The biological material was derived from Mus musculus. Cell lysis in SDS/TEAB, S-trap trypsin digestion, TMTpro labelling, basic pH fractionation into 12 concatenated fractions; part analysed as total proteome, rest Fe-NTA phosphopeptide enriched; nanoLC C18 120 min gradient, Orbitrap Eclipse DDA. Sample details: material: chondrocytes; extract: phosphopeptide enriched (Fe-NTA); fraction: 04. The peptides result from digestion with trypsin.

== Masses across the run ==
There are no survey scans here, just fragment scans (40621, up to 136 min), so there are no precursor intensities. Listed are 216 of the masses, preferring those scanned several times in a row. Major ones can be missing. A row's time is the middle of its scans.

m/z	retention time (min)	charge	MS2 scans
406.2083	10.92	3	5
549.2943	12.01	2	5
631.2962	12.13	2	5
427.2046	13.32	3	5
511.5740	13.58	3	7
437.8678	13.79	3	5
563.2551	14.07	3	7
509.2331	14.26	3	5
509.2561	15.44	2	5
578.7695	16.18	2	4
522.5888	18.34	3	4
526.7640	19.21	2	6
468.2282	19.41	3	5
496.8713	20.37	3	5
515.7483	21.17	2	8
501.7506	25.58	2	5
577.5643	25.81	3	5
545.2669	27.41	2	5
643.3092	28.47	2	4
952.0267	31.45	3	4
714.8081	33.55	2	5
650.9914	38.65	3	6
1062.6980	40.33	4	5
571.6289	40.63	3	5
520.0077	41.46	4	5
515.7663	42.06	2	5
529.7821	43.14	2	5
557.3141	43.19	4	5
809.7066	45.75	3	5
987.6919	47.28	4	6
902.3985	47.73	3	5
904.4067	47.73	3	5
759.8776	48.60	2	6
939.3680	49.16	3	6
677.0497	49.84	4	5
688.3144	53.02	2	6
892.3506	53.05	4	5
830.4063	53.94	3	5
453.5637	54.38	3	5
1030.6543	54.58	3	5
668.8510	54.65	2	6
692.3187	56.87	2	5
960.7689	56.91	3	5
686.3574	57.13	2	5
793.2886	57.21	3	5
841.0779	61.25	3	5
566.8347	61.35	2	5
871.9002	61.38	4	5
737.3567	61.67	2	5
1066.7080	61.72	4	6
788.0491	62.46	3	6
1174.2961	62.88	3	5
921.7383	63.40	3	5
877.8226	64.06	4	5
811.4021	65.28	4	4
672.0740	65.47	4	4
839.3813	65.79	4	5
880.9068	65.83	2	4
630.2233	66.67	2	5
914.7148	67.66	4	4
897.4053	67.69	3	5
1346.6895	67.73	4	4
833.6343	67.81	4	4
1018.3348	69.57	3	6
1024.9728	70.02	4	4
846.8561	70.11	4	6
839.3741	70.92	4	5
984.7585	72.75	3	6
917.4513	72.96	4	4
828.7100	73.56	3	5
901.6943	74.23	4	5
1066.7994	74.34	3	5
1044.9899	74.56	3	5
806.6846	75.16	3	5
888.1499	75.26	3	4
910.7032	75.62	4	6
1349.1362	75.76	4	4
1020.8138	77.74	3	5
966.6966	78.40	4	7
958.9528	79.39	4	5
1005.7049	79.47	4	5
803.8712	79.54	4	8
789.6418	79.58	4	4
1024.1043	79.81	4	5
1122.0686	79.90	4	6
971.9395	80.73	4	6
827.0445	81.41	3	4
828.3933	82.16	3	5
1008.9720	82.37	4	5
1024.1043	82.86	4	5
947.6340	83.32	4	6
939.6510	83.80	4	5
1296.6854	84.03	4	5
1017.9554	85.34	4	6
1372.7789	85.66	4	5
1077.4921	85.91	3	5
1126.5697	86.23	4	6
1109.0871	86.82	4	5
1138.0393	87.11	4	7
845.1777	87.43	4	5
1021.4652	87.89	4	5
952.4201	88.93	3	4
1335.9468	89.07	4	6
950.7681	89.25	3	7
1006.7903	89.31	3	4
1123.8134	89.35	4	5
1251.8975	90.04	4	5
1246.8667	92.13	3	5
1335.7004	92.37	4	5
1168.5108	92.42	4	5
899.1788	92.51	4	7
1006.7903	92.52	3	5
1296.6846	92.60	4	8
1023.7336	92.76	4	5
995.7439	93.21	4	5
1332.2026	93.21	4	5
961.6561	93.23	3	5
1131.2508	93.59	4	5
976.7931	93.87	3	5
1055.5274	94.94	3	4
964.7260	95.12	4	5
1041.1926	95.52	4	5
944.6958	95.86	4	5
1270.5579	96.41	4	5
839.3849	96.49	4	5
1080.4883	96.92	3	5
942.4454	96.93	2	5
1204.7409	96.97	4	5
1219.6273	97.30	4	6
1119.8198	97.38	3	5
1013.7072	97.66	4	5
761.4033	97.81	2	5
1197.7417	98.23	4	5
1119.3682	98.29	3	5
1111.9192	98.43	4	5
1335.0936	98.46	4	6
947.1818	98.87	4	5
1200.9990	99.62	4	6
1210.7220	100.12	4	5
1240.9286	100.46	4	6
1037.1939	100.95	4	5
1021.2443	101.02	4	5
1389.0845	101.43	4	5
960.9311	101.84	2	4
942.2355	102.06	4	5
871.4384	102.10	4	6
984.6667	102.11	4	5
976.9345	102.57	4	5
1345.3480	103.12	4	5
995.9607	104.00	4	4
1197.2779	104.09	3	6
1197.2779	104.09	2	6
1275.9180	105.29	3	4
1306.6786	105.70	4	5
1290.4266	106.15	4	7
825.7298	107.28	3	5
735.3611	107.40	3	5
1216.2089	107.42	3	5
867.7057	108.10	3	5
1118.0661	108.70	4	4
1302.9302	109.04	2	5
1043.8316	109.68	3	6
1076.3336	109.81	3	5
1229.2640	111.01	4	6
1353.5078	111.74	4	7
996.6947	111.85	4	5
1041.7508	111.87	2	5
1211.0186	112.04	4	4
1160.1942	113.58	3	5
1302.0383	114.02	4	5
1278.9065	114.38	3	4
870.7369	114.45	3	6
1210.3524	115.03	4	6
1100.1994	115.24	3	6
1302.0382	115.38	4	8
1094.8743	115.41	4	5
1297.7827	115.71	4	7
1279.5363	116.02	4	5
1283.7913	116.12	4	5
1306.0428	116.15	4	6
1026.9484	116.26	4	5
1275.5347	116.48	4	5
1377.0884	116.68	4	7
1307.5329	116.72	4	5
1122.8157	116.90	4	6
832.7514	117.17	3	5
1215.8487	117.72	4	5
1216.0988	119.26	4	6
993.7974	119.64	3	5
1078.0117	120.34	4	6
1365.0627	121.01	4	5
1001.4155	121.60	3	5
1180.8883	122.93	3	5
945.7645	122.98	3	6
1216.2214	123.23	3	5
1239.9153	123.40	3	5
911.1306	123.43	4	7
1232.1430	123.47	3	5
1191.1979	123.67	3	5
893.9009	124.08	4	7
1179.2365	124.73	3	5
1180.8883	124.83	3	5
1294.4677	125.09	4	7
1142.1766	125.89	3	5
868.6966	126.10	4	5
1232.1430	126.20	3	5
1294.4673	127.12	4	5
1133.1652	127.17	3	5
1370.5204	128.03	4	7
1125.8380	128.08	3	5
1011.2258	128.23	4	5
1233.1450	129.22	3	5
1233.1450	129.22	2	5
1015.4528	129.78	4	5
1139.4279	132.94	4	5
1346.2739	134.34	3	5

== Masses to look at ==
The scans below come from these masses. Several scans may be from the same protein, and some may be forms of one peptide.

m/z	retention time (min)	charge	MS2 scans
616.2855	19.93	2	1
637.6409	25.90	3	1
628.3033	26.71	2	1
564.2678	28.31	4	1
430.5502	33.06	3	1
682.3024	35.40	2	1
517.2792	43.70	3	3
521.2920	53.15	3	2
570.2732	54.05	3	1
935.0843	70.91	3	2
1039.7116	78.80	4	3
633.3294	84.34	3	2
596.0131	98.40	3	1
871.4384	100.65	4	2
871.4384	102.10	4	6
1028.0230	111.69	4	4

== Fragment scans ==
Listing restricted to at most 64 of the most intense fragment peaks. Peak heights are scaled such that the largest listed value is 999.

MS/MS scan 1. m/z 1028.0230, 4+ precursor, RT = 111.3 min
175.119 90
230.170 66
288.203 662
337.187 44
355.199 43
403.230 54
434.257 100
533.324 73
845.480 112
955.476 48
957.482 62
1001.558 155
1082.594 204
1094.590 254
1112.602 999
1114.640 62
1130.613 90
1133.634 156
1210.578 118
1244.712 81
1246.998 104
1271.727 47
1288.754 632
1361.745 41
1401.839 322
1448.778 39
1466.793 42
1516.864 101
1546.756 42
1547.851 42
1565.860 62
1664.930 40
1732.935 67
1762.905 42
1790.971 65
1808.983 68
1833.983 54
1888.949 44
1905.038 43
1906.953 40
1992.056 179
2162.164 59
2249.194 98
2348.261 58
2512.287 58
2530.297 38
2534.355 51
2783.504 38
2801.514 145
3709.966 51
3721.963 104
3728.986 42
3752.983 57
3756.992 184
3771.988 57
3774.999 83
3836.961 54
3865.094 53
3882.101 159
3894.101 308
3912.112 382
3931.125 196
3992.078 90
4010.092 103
Peak identities:
m/z 175.12: y1 +R
m/z 288.20: y2 +L
m/z 403.23: y3 +D
m/z 1288.75: y8
m/z 1401.84: y9 +I
m/z 1516.86: y10 +D
m/z 1732.94: y12 +SE
m/z 1833.98: y13 +T
m/z 1905.04: y14 +A
m/z 1992.06: y15 +S
m/z 2162.16: y17 +GI
m/z 2249.19: y18 +S
m/z 2348.26: y19 +V
m/z 2534.36: y21 +SV
m/z 2801.51: y24 +PGL
m/z 434.26: b1 +[TMTpro]-E
m/z 533.32: b2 +V
m/z 1271.73: y8-17
m/z 2783.50: y24-18
m/z 845.48: b5-98
m/z 1210.58: b8-98
m/z 1762.91: b14-98
m/z 1906.95: b16-98
m/z 3836.96: b31-98
m/z 355.20: int(PGLS)
m/z 1001.56: int(PNK[TMTpro]IED)
Best hit: [TMTpro]-EVS[Phospho]SRPST[Phospho]PGLSVVSGISATSEDIPNK[TMTpro]IEDLR [long shot, 25%]; [TMTpro]-EVSS[Phospho]RPST[Phospho]PGLSVVSGISATSEDIPNK[TMTpro]IEDLR [long shot, 20%]; [TMTpro]-EVSSRPS[Phospho]T[Phospho]PGLSVVSGISATSEDIPNK[TMTpro]IEDLR [long shot, 10%]; [TMTpro]-EVS[Phospho]SRPSTPGLS[Phospho]VVSGISATSEDIPNK[TMTpro]IEDLR [long shot, 10%]
Same sequence; the site is what is uncertain.
Source protein: GTPase-activating protein and VPS9 domain-containing protein 1 (Gapvd1, Q6PAR5), if the peptide is right

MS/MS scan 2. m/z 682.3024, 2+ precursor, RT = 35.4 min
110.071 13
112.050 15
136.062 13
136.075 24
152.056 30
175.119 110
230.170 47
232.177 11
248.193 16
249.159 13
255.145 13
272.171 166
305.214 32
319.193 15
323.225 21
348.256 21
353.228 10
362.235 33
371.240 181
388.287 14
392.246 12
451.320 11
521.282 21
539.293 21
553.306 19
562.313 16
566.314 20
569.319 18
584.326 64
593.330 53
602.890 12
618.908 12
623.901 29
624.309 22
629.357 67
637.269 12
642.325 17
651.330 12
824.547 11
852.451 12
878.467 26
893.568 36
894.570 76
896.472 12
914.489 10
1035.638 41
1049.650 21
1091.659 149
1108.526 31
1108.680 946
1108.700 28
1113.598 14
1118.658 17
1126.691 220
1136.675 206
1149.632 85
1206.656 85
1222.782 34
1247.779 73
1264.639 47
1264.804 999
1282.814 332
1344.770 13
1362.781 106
Peak identities:
m/z 175.12: y1 +R
m/z 272.17: y2 +P
m/z 637.27: y5 +PST[Phospho]
m/z 362.24: b1 +[TMTpro]-G
m/z 255.15: y2-17
m/z 539.29: y5-98
m/z 629.36: b4-98
m/z 305.21: whole tag
Best hit: [TMTpro]-GPTS[Phospho]PST[Phospho]PR [likely, 65%]; [TMTpro]-GPTS[Phospho]PS[Phospho]TPR [long shot, 10%]; [TMTpro]-GPT[Phospho]SPST[Phospho]PR [long shot, 10%]
Same sequence; the site is what is uncertain.
Source protein: Neural proliferation differentiation and control protein 1 (Npdc1, Q64322)

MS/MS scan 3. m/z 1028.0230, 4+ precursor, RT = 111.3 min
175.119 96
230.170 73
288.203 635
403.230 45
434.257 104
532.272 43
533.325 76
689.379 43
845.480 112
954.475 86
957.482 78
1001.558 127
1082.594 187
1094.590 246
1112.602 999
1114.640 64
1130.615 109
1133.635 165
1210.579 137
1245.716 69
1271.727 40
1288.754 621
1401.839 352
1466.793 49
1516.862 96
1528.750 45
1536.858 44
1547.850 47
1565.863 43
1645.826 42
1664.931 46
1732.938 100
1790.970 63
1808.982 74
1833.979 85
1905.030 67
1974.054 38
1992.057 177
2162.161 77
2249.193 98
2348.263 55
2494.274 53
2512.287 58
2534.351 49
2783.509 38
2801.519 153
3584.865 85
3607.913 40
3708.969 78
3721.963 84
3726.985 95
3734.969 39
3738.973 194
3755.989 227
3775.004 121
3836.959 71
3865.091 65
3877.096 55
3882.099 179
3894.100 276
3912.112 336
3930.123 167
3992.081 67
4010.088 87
Peak identities:
m/z 175.12: y1 +R
m/z 288.20: y2 +L
m/z 403.23: y3 +D
m/z 532.27: y4 +E
m/z 1288.75: y8
m/z 1401.84: y9 +I
m/z 1516.86: y10 +D
m/z 1732.94: y12 +SE
m/z 1833.98: y13 +T
m/z 1905.03: y14 +A
m/z 1992.06: y15 +S
m/z 2162.16: y17 +GI
m/z 2249.19: y18 +S
m/z 2348.26: y19 +V
m/z 2534.35: y21 +SV
m/z 2801.52: y24 +PGL
m/z 434.26: b1 +[TMTpro]-E
m/z 533.33: b2 +V
m/z 1271.73: y8-17
m/z 1974.05: y15-18
m/z 2783.51: y24-18
m/z 689.38: b4-98
m/z 845.48: b5-98
m/z 1210.58: b8-98
m/z 3836.96: b31-98
m/z 1001.56: int(PNK[TMTpro]IED)
Best hit: [TMTpro]-EVSS[Phospho]RPST[Phospho]PGLSVVSGISATSEDIPNK[TMTpro]IEDLR [long shot, 25%]; [TMTpro]-EVS[Phospho]SRPST[Phospho]PGLSVVSGISATSEDIPNK[TMTpro]IEDLR [long shot, 20%]; [TMTpro]-EVSS[Phospho]RPSTPGLS[Phospho]VVSGISATSEDIPNK[TMTpro]IEDLR [long shot, 10%]; [TMTpro]-EVSS[Phospho]RPS[Phospho]TPGLSVVSGISATSEDIPNK[TMTpro]IEDLR [long shot, 10%]
Same sequence; the site is what is uncertain.
Source protein: GTPase-activating protein and VPS9 domain-containing protein 1 (Gapvd1, Q6PAR5), if the peptide is right

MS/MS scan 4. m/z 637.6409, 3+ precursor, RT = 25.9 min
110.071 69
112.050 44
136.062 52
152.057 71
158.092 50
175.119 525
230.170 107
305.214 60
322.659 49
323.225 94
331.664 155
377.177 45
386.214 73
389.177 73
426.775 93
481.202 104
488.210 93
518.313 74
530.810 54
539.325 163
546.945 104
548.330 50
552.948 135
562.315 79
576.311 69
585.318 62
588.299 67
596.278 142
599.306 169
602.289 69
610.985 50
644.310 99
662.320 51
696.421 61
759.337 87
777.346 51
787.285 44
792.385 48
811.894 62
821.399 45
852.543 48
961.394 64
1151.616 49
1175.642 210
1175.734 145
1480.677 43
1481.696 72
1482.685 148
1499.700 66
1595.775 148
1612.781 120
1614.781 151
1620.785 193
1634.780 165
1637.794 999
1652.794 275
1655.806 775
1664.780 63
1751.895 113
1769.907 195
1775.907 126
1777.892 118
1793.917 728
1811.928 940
Peak identities:
m/z 175.12: y1 +R
m/z 377.18: y3 +SD
m/z 662.32: y5 +ER
m/z 331.66: y5^2
m/z 777.35: y6 +D
m/z 389.18: y6^2
m/z 852.54: b2 +[TMTpro]-K[TMTpro]D
m/z 426.78: b2^2
m/z 158.09: y1-17
m/z 644.31: y5-18
m/z 322.66: y5-18^2
m/z 759.34: y6-18
m/z 961.39: y8-98
m/z 481.20: y8-98^2
m/z 1151.62: b5-98
m/z 576.31: b5-98^2
m/z 305.21: whole tag
Best hit: [TMTpro]-K[TMTpro]DS[Phospho]DDERSDR [near certain, 99%]
Source protein: GTPase-activating protein and VPS9 domain-containing protein 1 (Gapvd1, Q6PAR5)

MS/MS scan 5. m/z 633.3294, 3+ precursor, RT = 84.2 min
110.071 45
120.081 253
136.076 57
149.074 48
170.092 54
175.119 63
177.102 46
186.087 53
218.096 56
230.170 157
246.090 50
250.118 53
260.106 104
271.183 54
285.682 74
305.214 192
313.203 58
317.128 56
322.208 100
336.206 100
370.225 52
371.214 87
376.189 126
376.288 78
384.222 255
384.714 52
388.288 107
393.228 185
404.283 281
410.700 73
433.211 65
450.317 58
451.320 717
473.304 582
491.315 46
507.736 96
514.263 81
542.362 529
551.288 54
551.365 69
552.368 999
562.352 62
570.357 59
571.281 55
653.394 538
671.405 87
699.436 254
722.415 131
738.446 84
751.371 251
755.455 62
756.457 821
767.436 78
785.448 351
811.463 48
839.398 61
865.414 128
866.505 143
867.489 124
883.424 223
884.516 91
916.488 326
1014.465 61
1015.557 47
Peak identities:
m/z 451.32: y1 +K[TMTpro]
m/z 552.37: y2 +T
m/z 699.44: y3 +F
m/z 756.46: y4 +G
m/z 884.52: y5 +Q
m/z 1015.56: y6 +M
m/z 404.28: b1 +[TMTpro]-V
m/z 571.28: b2 +S[Phospho]
m/z 883.42: b5 +PTN
m/z 1014.47: b6 +M
m/z 738.45: y4-18
m/z 866.51: y5-18
m/z 867.49: y5-17
m/z 473.30: b2-98
m/z 570.36: b3-98
m/z 671.41: b4-98
m/z 751.37: b4-18
m/z 785.45: b5-98
m/z 865.41: b5-18
m/z 916.49: b6-98
m/z 376.29: a1
m/z 186.09: int(QG)
m/z 218.10: int(NM-28)
m/z 246.09: int(NM)
m/z 260.11: int(MQ)
m/z 317.13: int(MQG)
m/z 120.08: imm F
m/z 305.21: whole tag
Best hit: [TMTpro]-VS[Phospho]PTNMQGFTK[TMTpro] [near certain, 99%]
Source protein: Histone deacetylase 3 (Hdac3, O88895)

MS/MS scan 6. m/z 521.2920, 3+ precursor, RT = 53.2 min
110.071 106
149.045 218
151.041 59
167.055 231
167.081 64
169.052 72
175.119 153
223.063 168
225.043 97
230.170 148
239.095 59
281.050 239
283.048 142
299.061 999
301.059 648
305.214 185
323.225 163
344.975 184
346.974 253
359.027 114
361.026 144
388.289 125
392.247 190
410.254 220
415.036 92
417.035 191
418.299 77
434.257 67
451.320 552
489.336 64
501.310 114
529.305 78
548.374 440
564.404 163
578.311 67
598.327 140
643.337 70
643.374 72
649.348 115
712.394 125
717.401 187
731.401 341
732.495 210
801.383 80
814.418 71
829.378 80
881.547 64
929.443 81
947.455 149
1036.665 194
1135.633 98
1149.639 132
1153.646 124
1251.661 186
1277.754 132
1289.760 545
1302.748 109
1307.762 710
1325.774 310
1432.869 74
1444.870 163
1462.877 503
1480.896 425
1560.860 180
Peak identities: -
Best hit: no reliable match

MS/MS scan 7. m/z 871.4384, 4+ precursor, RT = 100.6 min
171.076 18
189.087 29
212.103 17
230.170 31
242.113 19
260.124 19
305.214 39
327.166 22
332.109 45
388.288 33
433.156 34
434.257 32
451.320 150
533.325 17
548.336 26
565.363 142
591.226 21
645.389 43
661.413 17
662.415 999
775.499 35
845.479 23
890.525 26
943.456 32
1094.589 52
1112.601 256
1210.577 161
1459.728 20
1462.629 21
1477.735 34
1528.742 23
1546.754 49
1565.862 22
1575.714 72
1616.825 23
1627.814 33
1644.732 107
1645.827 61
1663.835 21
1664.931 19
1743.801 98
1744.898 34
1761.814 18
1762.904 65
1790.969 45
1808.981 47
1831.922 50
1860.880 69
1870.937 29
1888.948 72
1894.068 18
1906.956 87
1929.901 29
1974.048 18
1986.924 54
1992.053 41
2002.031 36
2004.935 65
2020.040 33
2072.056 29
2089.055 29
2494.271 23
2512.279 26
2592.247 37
Peak identities:
m/z 451.32: y1 +K[TMTpro]
m/z 565.36: y2 +N
m/z 662.42: y3 +P
m/z 775.50: y4 +I
m/z 890.53: y5 +D
m/z 434.26: b1 +[TMTpro]-E
m/z 533.33: b2 +V
m/z 943.46: b5 +S[Phospho]SR
m/z 1462.63: b10
m/z 1575.71: b11 +L
m/z 1761.81: b13 +SV
m/z 1860.88: b14 +V
m/z 2004.94: b16 +SG
m/z 548.34: y2-17
m/z 645.39: y3-17
m/z 845.48: b5-98
m/z 1210.58: b8-98
m/z 1477.74: b11-98
m/z 1644.73: b12-18
m/z 1663.84: b13-98
m/z 1743.80: b13-18
m/z 1762.90: b14-98
m/z 1929.90: b15-18
m/z 1906.96: b16-98
m/z 1986.92: b16-18
m/z 2020.04: b17-98
m/z 171.08: int(TS-18)
m/z 189.09: int(TS)
m/z 212.10: int(PN)
m/z 242.11: int(SAT-18)
m/z 260.12: int(SAT)
m/z 332.11: int(SED)
m/z 433.16: int(TSED)
m/z 305.21: whole tag
Best hit: [TMTpro]-EVS[Phospho]SRPST[Phospho]PGLSVVSGISATSEDIPNK[TMTpro] [long shot, 35%]; [TMTpro]-EVS[Phospho]SRPS[Phospho]TPGLSVVSGISATSEDIPNK[TMTpro] [long shot, 25%]; [TMTpro]-EVSS[Phospho]RPST[Phospho]PGLSVVSGISATSEDIPNK[TMTpro] [long shot, 20%]; [TMTpro]-EVSS[Phospho]RPS[Phospho]TPGLSVVSGISATSEDIPNK[TMTpro] [long shot, 15%]
Same sequence; the site is what is uncertain.
Source protein: GTPase-activating protein and VPS9 domain-containing protein 1 (Gapvd1, Q6PAR5)

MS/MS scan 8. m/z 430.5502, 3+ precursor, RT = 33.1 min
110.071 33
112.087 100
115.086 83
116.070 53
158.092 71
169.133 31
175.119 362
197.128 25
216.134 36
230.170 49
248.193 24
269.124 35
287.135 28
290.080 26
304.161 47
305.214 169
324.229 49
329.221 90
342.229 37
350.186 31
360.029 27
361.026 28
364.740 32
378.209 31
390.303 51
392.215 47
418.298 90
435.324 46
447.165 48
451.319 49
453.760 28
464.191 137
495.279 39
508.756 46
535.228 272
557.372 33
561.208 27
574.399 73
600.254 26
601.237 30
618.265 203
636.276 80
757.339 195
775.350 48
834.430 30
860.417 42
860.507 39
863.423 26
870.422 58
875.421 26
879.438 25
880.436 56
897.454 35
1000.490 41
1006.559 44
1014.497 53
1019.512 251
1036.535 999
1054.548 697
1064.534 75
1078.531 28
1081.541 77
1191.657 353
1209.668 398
Peak identities:
m/z 175.12: y1 +R
m/z 304.16: y2 +E
m/z 464.19: y3 +C[Carbamidomethyl]
m/z 535.23: y4 +A
m/z 418.30: b1 +[TMTpro]-L
m/z 574.40: b2 +R
m/z 378.21: b3^2 +T[Phospho]
m/z 158.09: y1-17
m/z 287.14: y2-17
m/z 447.17: y3-17
m/z 618.27: y5-98
m/z 557.37: b2-17
m/z 329.22: b3-98^2
m/z 364.74: b4-98^2
m/z 390.30: a1
m/z 112.09: imm R-17
m/z 305.21: whole tag
Best hit: [TMTpro]-LRT[Phospho]AC[Carbamidomethyl]ER [near certain, 99%]
Source protein: Heat shock cognate 71 kDa protein (Hspa8, P63017) (or a close relative)

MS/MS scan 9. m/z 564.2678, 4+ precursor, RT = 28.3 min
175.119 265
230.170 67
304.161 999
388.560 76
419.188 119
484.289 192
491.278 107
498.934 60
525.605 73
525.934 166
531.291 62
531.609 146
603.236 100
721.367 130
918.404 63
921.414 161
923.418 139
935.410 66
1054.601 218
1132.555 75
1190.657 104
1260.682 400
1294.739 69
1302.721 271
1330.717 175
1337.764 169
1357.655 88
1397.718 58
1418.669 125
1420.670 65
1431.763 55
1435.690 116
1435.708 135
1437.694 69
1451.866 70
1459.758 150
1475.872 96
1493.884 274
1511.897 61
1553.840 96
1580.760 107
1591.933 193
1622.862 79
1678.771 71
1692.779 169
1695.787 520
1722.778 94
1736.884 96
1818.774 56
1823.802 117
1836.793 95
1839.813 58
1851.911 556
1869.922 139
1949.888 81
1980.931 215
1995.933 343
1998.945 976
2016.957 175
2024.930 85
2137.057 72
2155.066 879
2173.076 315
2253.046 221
Peak identities:
m/z 175.12: y1 +R
m/z 304.16: y2 +E
m/z 419.19: y3 +D
m/z 491.28: b2 +[TMTpro]-GE
m/z 721.37: b4 +TE
m/z 1553.84: b8
m/z 603.24: y5-98
m/z 1435.71: y9-98
m/z 1622.86: b9-98
Best hit: [TMTpro]-GETEERK[TMTpro]DS[Phospho]DDER [near certain, 98%]
Source protein: GTPase-activating protein and VPS9 domain-containing protein 1 (Gapvd1, Q6PAR5)

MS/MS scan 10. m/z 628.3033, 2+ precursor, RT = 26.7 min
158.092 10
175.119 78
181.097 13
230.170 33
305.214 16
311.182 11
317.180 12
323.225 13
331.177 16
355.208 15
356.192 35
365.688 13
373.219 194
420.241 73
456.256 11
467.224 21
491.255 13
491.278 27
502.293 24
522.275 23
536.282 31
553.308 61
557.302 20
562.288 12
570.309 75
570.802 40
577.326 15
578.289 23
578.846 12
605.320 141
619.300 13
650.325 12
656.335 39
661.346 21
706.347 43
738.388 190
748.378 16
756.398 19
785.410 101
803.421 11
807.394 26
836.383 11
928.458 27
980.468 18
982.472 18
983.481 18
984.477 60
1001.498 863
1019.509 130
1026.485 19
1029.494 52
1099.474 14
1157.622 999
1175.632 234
Peak identities:
m/z 175.12: y1 +R
m/z 373.22: y3 +PT
m/z 420.24: b1 +[TMTpro]-D
m/z 491.28: b2 +A
m/z 605.32: b3 +N
m/z 158.09: y1-17
m/z 355.21: y3-18
m/z 356.19: y3-17
m/z 456.26: y4-98
m/z 553.31: y5-98
m/z 738.39: y7-98
m/z 785.41: b5-98
m/z 577.33: a3
m/z 619.30: precursor-18^2
m/z 305.21: whole tag
Best hit: [TMTpro]-DANPT[Phospho]PTR [near certain, 99%]
Source protein: Oxysterol-binding protein-related protein 8 (Osbpl8, B9EJ86)

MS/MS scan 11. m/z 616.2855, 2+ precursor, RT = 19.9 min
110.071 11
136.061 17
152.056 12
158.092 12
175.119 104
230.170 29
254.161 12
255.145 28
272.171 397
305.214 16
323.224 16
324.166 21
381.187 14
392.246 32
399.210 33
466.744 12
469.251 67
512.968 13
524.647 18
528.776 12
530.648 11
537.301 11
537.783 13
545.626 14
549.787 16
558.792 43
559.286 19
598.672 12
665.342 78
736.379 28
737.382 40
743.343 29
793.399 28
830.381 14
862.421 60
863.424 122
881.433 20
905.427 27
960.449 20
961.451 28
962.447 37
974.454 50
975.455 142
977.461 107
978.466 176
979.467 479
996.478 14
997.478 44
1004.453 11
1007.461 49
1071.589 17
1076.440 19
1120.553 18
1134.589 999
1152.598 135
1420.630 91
Peak identities:
m/z 175.12: y1 +R
m/z 272.17: y2 +P
m/z 392.25: b1 +[TMTpro]-S
m/z 665.34: b4 +GSE
m/z 736.38: b5 +A
m/z 793.40: b6 +G
m/z 158.09: y1-17
m/z 254.16: y2-18
m/z 255.15: y2-17
m/z 469.25: y5-98
m/z 862.42: b7-98
m/z 305.21: whole tag
Best hit: [TMTpro]-SGSEAGS[Phospho]PR [near certain, 99%]
Source protein: RNA polymerase-associated protein CTR9 homolog (Ctr9, Q62018)

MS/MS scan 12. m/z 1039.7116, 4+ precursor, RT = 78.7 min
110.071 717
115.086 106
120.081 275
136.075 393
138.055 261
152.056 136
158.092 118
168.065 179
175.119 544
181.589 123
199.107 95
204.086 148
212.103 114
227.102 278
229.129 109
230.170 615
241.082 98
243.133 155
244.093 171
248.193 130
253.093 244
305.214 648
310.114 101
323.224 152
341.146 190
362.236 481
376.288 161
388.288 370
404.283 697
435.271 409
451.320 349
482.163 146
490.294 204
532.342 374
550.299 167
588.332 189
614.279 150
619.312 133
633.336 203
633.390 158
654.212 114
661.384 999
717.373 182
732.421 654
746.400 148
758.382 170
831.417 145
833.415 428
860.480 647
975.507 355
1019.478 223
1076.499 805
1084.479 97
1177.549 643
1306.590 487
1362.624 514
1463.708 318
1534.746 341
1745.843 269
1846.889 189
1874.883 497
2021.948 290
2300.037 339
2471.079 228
Peak identities:
m/z 362.24: b1 +[TMTpro]-G
m/z 588.33: b3 +PE
m/z 717.37: b4 +E
m/z 831.42: b5 +N
m/z 619.31: b8^2 +YSR
m/z 1463.71: b10 +PE
m/z 1534.75: b11 +A
m/z 1745.84: b13 +PN
m/z 1874.88: b14 +E
m/z 2021.95: b15 +F
m/z 2300.04: b17 +YD
m/z 243.13: y2-18
m/z 1846.89: a14
m/z 310.11: int(GDH)
m/z 341.15: int(PNE)
m/z 482.16: int(DHDN)
m/z 110.07: imm H
m/z 120.08: imm F
m/z 136.08: imm Y
m/z 305.21: whole tag
Best hit: [TMTpro]-GPEENYSRPEAPNEFYDGDHDNDK[TMTpro]ES[Phospho]DVEI [likely, 70%]; [TMTpro]-GPEENYSRPEAPNEFY[Phospho]DGDHDNDK[TMTpro]ESDVEI [long shot, 20%]
Same sequence; the site is what is uncertain.
Source protein: Histone deacetylase 3 (Hdac3, O88895)

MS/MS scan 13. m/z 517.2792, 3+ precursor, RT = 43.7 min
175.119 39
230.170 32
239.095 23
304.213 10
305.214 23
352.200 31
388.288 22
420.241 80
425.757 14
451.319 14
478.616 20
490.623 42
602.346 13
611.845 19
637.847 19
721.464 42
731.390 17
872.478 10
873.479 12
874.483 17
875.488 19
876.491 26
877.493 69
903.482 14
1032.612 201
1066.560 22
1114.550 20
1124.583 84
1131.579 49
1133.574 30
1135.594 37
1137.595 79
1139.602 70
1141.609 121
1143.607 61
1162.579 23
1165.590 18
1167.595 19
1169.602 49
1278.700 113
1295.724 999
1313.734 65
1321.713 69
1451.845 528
Peak identities:
m/z 175.12: y1 +R
m/z 304.21: y2^2 +K[TMTpro]
m/z 721.46: y3 +N
m/z 425.76: y4^2 +E
m/z 420.24: b1 +[TMTpro]-D
m/z 1032.61: y6-98
m/z 602.35: b3-98
m/z 731.39: b4-98
m/z 305.21: whole tag
Best hit: [TMTpro]-DIS[Phospho]ENK[TMTpro]R [very likely, 90%]
Source protein: Heat shock cognate 71 kDa protein (Hspa8, P63017)

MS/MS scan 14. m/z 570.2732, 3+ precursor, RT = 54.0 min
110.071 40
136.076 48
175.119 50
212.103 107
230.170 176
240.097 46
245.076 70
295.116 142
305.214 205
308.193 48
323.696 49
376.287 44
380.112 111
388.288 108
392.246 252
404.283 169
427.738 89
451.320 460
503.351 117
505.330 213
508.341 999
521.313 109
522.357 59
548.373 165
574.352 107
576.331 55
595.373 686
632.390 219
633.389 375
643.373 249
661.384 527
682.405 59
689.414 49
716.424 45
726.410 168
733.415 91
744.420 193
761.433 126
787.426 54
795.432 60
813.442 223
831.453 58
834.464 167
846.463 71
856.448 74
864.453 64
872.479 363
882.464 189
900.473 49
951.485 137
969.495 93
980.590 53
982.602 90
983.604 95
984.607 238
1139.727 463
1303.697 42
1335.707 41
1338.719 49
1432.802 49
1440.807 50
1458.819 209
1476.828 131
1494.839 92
Peak identities:
m/z 451.32: y1 +K[TMTpro]
m/z 508.34: y2 +G
m/z 595.37: y3 +S
m/z 682.41: y4 +S
m/z 392.25: b1 +[TMTpro]-S
m/z 505.33: b2 +L
m/z 574.35: b3-98
m/z 661.38: b4-98
m/z 305.21: whole tag
Best hit: [TMTpro]-SLS[Phospho]STS[Phospho]SSGK[TMTpro] [toss-up, 40%]; [TMTpro]-SLSS[Phospho]TS[Phospho]SSGK[TMTpro] [long shot, 20%]; [TMTpro]-SLS[Phospho]ST[Phospho]SSSGK[TMTpro] [long shot, 20%]; [TMTpro]-SLSS[Phospho]T[Phospho]SSSGK[TMTpro] [long shot, 10%]
Same sequence; the site is what is uncertain.
Source protein: Mutated in colorectal cancers (Mcc, E9PWI3)

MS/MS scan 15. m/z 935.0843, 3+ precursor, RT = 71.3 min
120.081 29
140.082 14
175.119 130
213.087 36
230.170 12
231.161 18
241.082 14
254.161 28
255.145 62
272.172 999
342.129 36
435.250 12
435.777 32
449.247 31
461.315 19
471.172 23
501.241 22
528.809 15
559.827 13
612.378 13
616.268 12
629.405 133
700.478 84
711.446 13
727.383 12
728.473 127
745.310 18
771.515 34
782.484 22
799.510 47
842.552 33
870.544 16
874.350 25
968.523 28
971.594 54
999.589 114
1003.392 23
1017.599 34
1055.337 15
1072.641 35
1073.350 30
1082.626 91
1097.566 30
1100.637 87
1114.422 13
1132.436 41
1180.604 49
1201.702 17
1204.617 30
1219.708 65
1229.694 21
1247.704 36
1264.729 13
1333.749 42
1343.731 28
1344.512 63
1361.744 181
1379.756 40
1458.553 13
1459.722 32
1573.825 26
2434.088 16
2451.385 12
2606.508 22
Peak identities:
m/z 175.12: y1 +R
m/z 272.17: y2 +P
m/z 501.24: y4 +ND
m/z 616.27: y5 +D
m/z 745.31: y6 +E
m/z 874.35: y7 +E
m/z 1003.39: y8 +E
m/z 1132.44: y9 +E
m/z 1344.51: y11 +PD
m/z 1458.55: y12 +N
m/z 461.32: b1 +[TMTpro]-R
m/z 231.16: b1^2
m/z 449.25: b5^2
m/z 968.52: b6 +A
m/z 1097.57: b7 +E
m/z 1459.72: b10 +TFN
m/z 254.16: y2-18
m/z 255.15: y2-17
m/z 1114.42: y9-18
m/z 629.41: b3-18
m/z 728.47: b4-18
m/z 1180.60: b8-18
m/z 213.09: int(PD)
m/z 342.13: int(PDE)
m/z 471.17: int(PDEE)
m/z 120.08: imm F
Best hit: [TMTpro]-RVSVC[Trioxidation]AETFNPDEEEEDNDPR [very likely, 90%]
Source protein: cAMP-dependent protein kinase type II-alpha regulatory subunit (Prkar2a, P12367)

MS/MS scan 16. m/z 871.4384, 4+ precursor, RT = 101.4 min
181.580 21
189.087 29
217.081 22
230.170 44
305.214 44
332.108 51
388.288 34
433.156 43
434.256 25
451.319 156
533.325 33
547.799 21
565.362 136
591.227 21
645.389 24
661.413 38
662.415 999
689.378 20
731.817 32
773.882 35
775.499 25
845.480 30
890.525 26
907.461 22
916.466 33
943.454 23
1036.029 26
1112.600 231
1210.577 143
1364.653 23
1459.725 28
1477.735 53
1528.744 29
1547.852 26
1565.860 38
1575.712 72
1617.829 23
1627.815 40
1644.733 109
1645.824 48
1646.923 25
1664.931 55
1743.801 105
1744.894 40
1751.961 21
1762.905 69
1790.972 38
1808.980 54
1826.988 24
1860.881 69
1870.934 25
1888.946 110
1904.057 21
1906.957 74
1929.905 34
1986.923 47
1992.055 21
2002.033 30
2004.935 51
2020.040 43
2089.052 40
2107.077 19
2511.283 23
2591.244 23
Peak identities:
m/z 451.32: y1 +K[TMTpro]
m/z 565.36: y2 +N
m/z 662.42: y3 +P
m/z 775.50: y4 +I
m/z 890.53: y5 +D
m/z 434.26: b1 +[TMTpro]-E
m/z 533.33: b2 +V
m/z 943.45: b5 +S[Phospho]SR
m/z 731.82: b10^2
m/z 1575.71: b11 +L
m/z 1860.88: b14 +SVV
m/z 2004.94: b16 +SG
m/z 645.39: y3-17
m/z 689.38: b4-98
m/z 845.48: b5-98
m/z 1210.58: b8-98
m/z 1364.65: b10-98
m/z 1477.74: b11-98
m/z 1644.73: b12-18
m/z 1743.80: b13-18
m/z 1762.91: b14-98
m/z 1929.91: b15-18
m/z 1906.96: b16-98
m/z 1986.92: b16-18
m/z 2020.04: b17-98
m/z 2107.08: b18-98
m/z 189.09: int(TS)
m/z 217.08: int(SE)
m/z 332.11: int(SED)
m/z 433.16: int(TSED)
m/z 305.21: whole tag
Best hit: [TMTpro]-EVS[Phospho]SRPST[Phospho]PGLSVVSGISATSEDIPNK[TMTpro] [long shot, 30%]; [TMTpro]-EVSS[Phospho]RPST[Phospho]PGLSVVSGISATSEDIPNK[TMTpro] [long shot, 25%]; [TMTpro]-EVS[Phospho]SRPS[Phospho]TPGLSVVSGISATSEDIPNK[TMTpro] [long shot, 20%]; [TMTpro]-EVSS[Phospho]RPS[Phospho]TPGLSVVSGISATSEDIPNK[TMTpro] [long shot, 20%]
Same sequence; the site is what is uncertain.
Source protein: GTPase-activating protein and VPS9 domain-containing protein 1 (Gapvd1, Q6PAR5)

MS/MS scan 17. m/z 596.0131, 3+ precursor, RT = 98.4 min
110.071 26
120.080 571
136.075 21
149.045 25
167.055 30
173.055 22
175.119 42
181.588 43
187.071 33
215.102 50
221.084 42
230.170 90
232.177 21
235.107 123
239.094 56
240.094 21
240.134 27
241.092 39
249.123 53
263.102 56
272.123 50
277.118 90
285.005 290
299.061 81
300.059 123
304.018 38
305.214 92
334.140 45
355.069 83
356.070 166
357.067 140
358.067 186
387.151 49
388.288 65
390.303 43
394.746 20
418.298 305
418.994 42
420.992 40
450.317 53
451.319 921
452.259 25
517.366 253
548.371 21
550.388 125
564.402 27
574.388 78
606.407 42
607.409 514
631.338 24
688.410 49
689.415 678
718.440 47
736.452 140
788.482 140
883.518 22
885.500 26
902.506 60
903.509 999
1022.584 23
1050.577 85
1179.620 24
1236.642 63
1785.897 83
Peak identities:
m/z 451.32: y1 +K[TMTpro]
m/z 550.39: y2 +V
m/z 607.41: y3 +G
m/z 736.45: y4 +E
m/z 883.52: y5 +F
m/z 418.30: b1 +[TMTpro]-L
m/z 517.37: b2 +V
m/z 574.39: b3 +G
m/z 689.42: b4 +D
m/z 788.48: b5 +V
m/z 903.51: b6 +D
m/z 1050.58: b7 +F
m/z 1179.62: b8 +E
m/z 1236.64: b9 +G
m/z 718.44: y4-18
m/z 885.50: b6-18
m/z 390.30: a1
m/z 1022.58: a7
m/z 173.06: int(GD)
m/z 187.07: int(EG)
m/z 215.10: int(DV)
m/z 235.11: int(DF-28)
m/z 249.12: int(FE-28)
m/z 263.10: int(DF)
m/z 272.12: int(VGD)
m/z 277.12: int(FE)
m/z 334.14: int(FEG)
m/z 387.15: int(GDVD)
m/z 120.08: imm F
m/z 305.21: whole tag
Best hit: [TMTpro]-LVGDVDFEGVK[TMTpro] [near certain, 99%]
Source protein: Bifunctional methylenetetrahydrofolate dehydrogenase/cyclohydrolase, mitochondrial (Mthfd2, P18155)

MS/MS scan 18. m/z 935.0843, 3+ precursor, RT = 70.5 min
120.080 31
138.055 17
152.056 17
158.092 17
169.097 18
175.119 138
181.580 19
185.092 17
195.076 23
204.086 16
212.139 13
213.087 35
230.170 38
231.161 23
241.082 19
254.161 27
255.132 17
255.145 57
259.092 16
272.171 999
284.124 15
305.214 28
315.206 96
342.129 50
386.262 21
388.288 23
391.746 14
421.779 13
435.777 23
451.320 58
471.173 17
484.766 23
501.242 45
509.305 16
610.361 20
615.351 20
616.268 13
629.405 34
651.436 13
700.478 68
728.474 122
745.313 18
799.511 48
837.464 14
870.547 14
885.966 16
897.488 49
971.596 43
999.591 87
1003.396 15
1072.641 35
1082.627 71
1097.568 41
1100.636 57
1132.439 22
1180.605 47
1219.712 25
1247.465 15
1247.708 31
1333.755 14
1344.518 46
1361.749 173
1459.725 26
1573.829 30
Same precursor as scan 15. Shared peaks include scan 15's y1, y2, y4, y5, y6, y8, y9 and y11.
Peak identities:
m/z 175.12: y1 +R
m/z 272.17: y2 +P
m/z 501.24: y4 +ND
m/z 616.27: y5 +D
m/z 745.31: y6 +E
m/z 1003.40: y8 +EE
m/z 1132.44: y9 +E
m/z 1247.47: y10 +D
m/z 1344.52: y11 +P
m/z 231.16: b1^2 +[TMTpro]-R
m/z 484.77: b6^2
m/z 1097.57: b7 +E
m/z 1459.73: b10 +TFN
m/z 158.09: y1-17
m/z 254.16: y2-18
m/z 255.15: y2-17
m/z 629.41: b3-18
m/z 315.21: b3-18^2
m/z 728.47: b4-18
m/z 1180.61: b8-18
m/z 185.09: int(PD-28)
m/z 213.09: int(PD)
m/z 241.08: int(EE-18)
m/z 259.09: int(EE)
m/z 342.13: int(PDE)
m/z 471.17: int(PDEE)
m/z 120.08: imm F
m/z 305.21: whole tag
Best hit: [TMTpro]-RVSVC[Trioxidation]AETFNPDEEEEDNDPR [very likely, 90%]
Source protein: cAMP-dependent protein kinase type II-alpha regulatory subunit (Prkar2a, P12367)

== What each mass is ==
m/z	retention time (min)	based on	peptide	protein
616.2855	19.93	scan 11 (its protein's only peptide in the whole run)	[TMTpro]-SGSEAGS[Phospho]PR	Ctr9 (rests on one peptide)
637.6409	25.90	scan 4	[TMTpro]-K[TMTpro]DS[Phospho]DDERSDR	Gapvd1
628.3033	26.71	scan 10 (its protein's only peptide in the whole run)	[TMTpro]-DANPT[Phospho]PTR	Osbpl8 (rests on one peptide)
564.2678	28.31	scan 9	[TMTpro]-GETEERK[TMTpro]DS[Phospho]DDER	Gapvd1
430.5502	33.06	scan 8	[TMTpro]-LRT[Phospho]AC[Carbamidomethyl]ER	Hspa8 (or a close relative)
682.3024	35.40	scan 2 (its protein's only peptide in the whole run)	[TMTpro]-GPTS[Phospho]PST[Phospho]PR (site uncertain)	Npdc1 (rests on one peptide)
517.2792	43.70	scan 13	[TMTpro]-DIS[Phospho]ENK[TMTpro]R	Hspa8
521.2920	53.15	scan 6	unlabelled	-
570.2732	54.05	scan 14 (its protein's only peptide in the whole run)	[TMTpro]-SLS[Phospho]STS[Phospho]SSGK[TMTpro] (site uncertain)	Mcc (rests on one peptide)
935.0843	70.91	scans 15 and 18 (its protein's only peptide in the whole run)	[TMTpro]-RVSVC[Trioxidation]AETFNPDEEEEDNDPR	Prkar2a (rests on one peptide)
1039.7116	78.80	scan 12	[TMTpro]-GPEENYSRPEAPNEFYDGDHDNDK[TMTpro]ES[Phospho]DVEI (site uncertain)	Hdac3
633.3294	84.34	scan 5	[TMTpro]-VS[Phospho]PTNMQGFTK[TMTpro]	Hdac3
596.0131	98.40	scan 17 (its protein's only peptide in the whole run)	[TMTpro]-LVGDVDFEGVK[TMTpro]	Mthfd2 (rests on one peptide)
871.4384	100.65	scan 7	[TMTpro]-EVS[Phospho]SRPST[Phospho]PGLSVVSGISATSEDIPNK[TMTpro] (site uncertain)	Gapvd1
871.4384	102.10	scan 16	[TMTpro]-EVS[Phospho]SRPST[Phospho]PGLSVVSGISATSEDIPNK[TMTpro] (site uncertain)	Gapvd1
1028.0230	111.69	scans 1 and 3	[TMTpro]-EVSS[Phospho]RPST[Phospho]PGLSVVSGISATSEDIPNK[TMTpro]IEDLR (only a guess)	Gapvd1, if the peptide is right

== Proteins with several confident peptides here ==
- Scans 4, 7, 9 and 16: 3 peptides of GTPase-activating protein and VPS9 domain-containing protein 1 (Gapvd1, Q6PAR5). These scans cover residues 755-781 and 956-971 of its 1458 residues. Scans 1 and 3 may belong here too.
- Scans 5 and 12: 2 peptides of Histone deacetylase 3 (Hdac3, O88895). These scans cover residues 73-83 and 399-428 of its 428 residues.
- Scans 8 and 13: 2 peptides of Heat shock cognate 71 kDa protein (Hspa8, P63017). These scans cover residues 252-258 and 263-269 of its 646 residues. 1 of the peptides could also come from a close relative.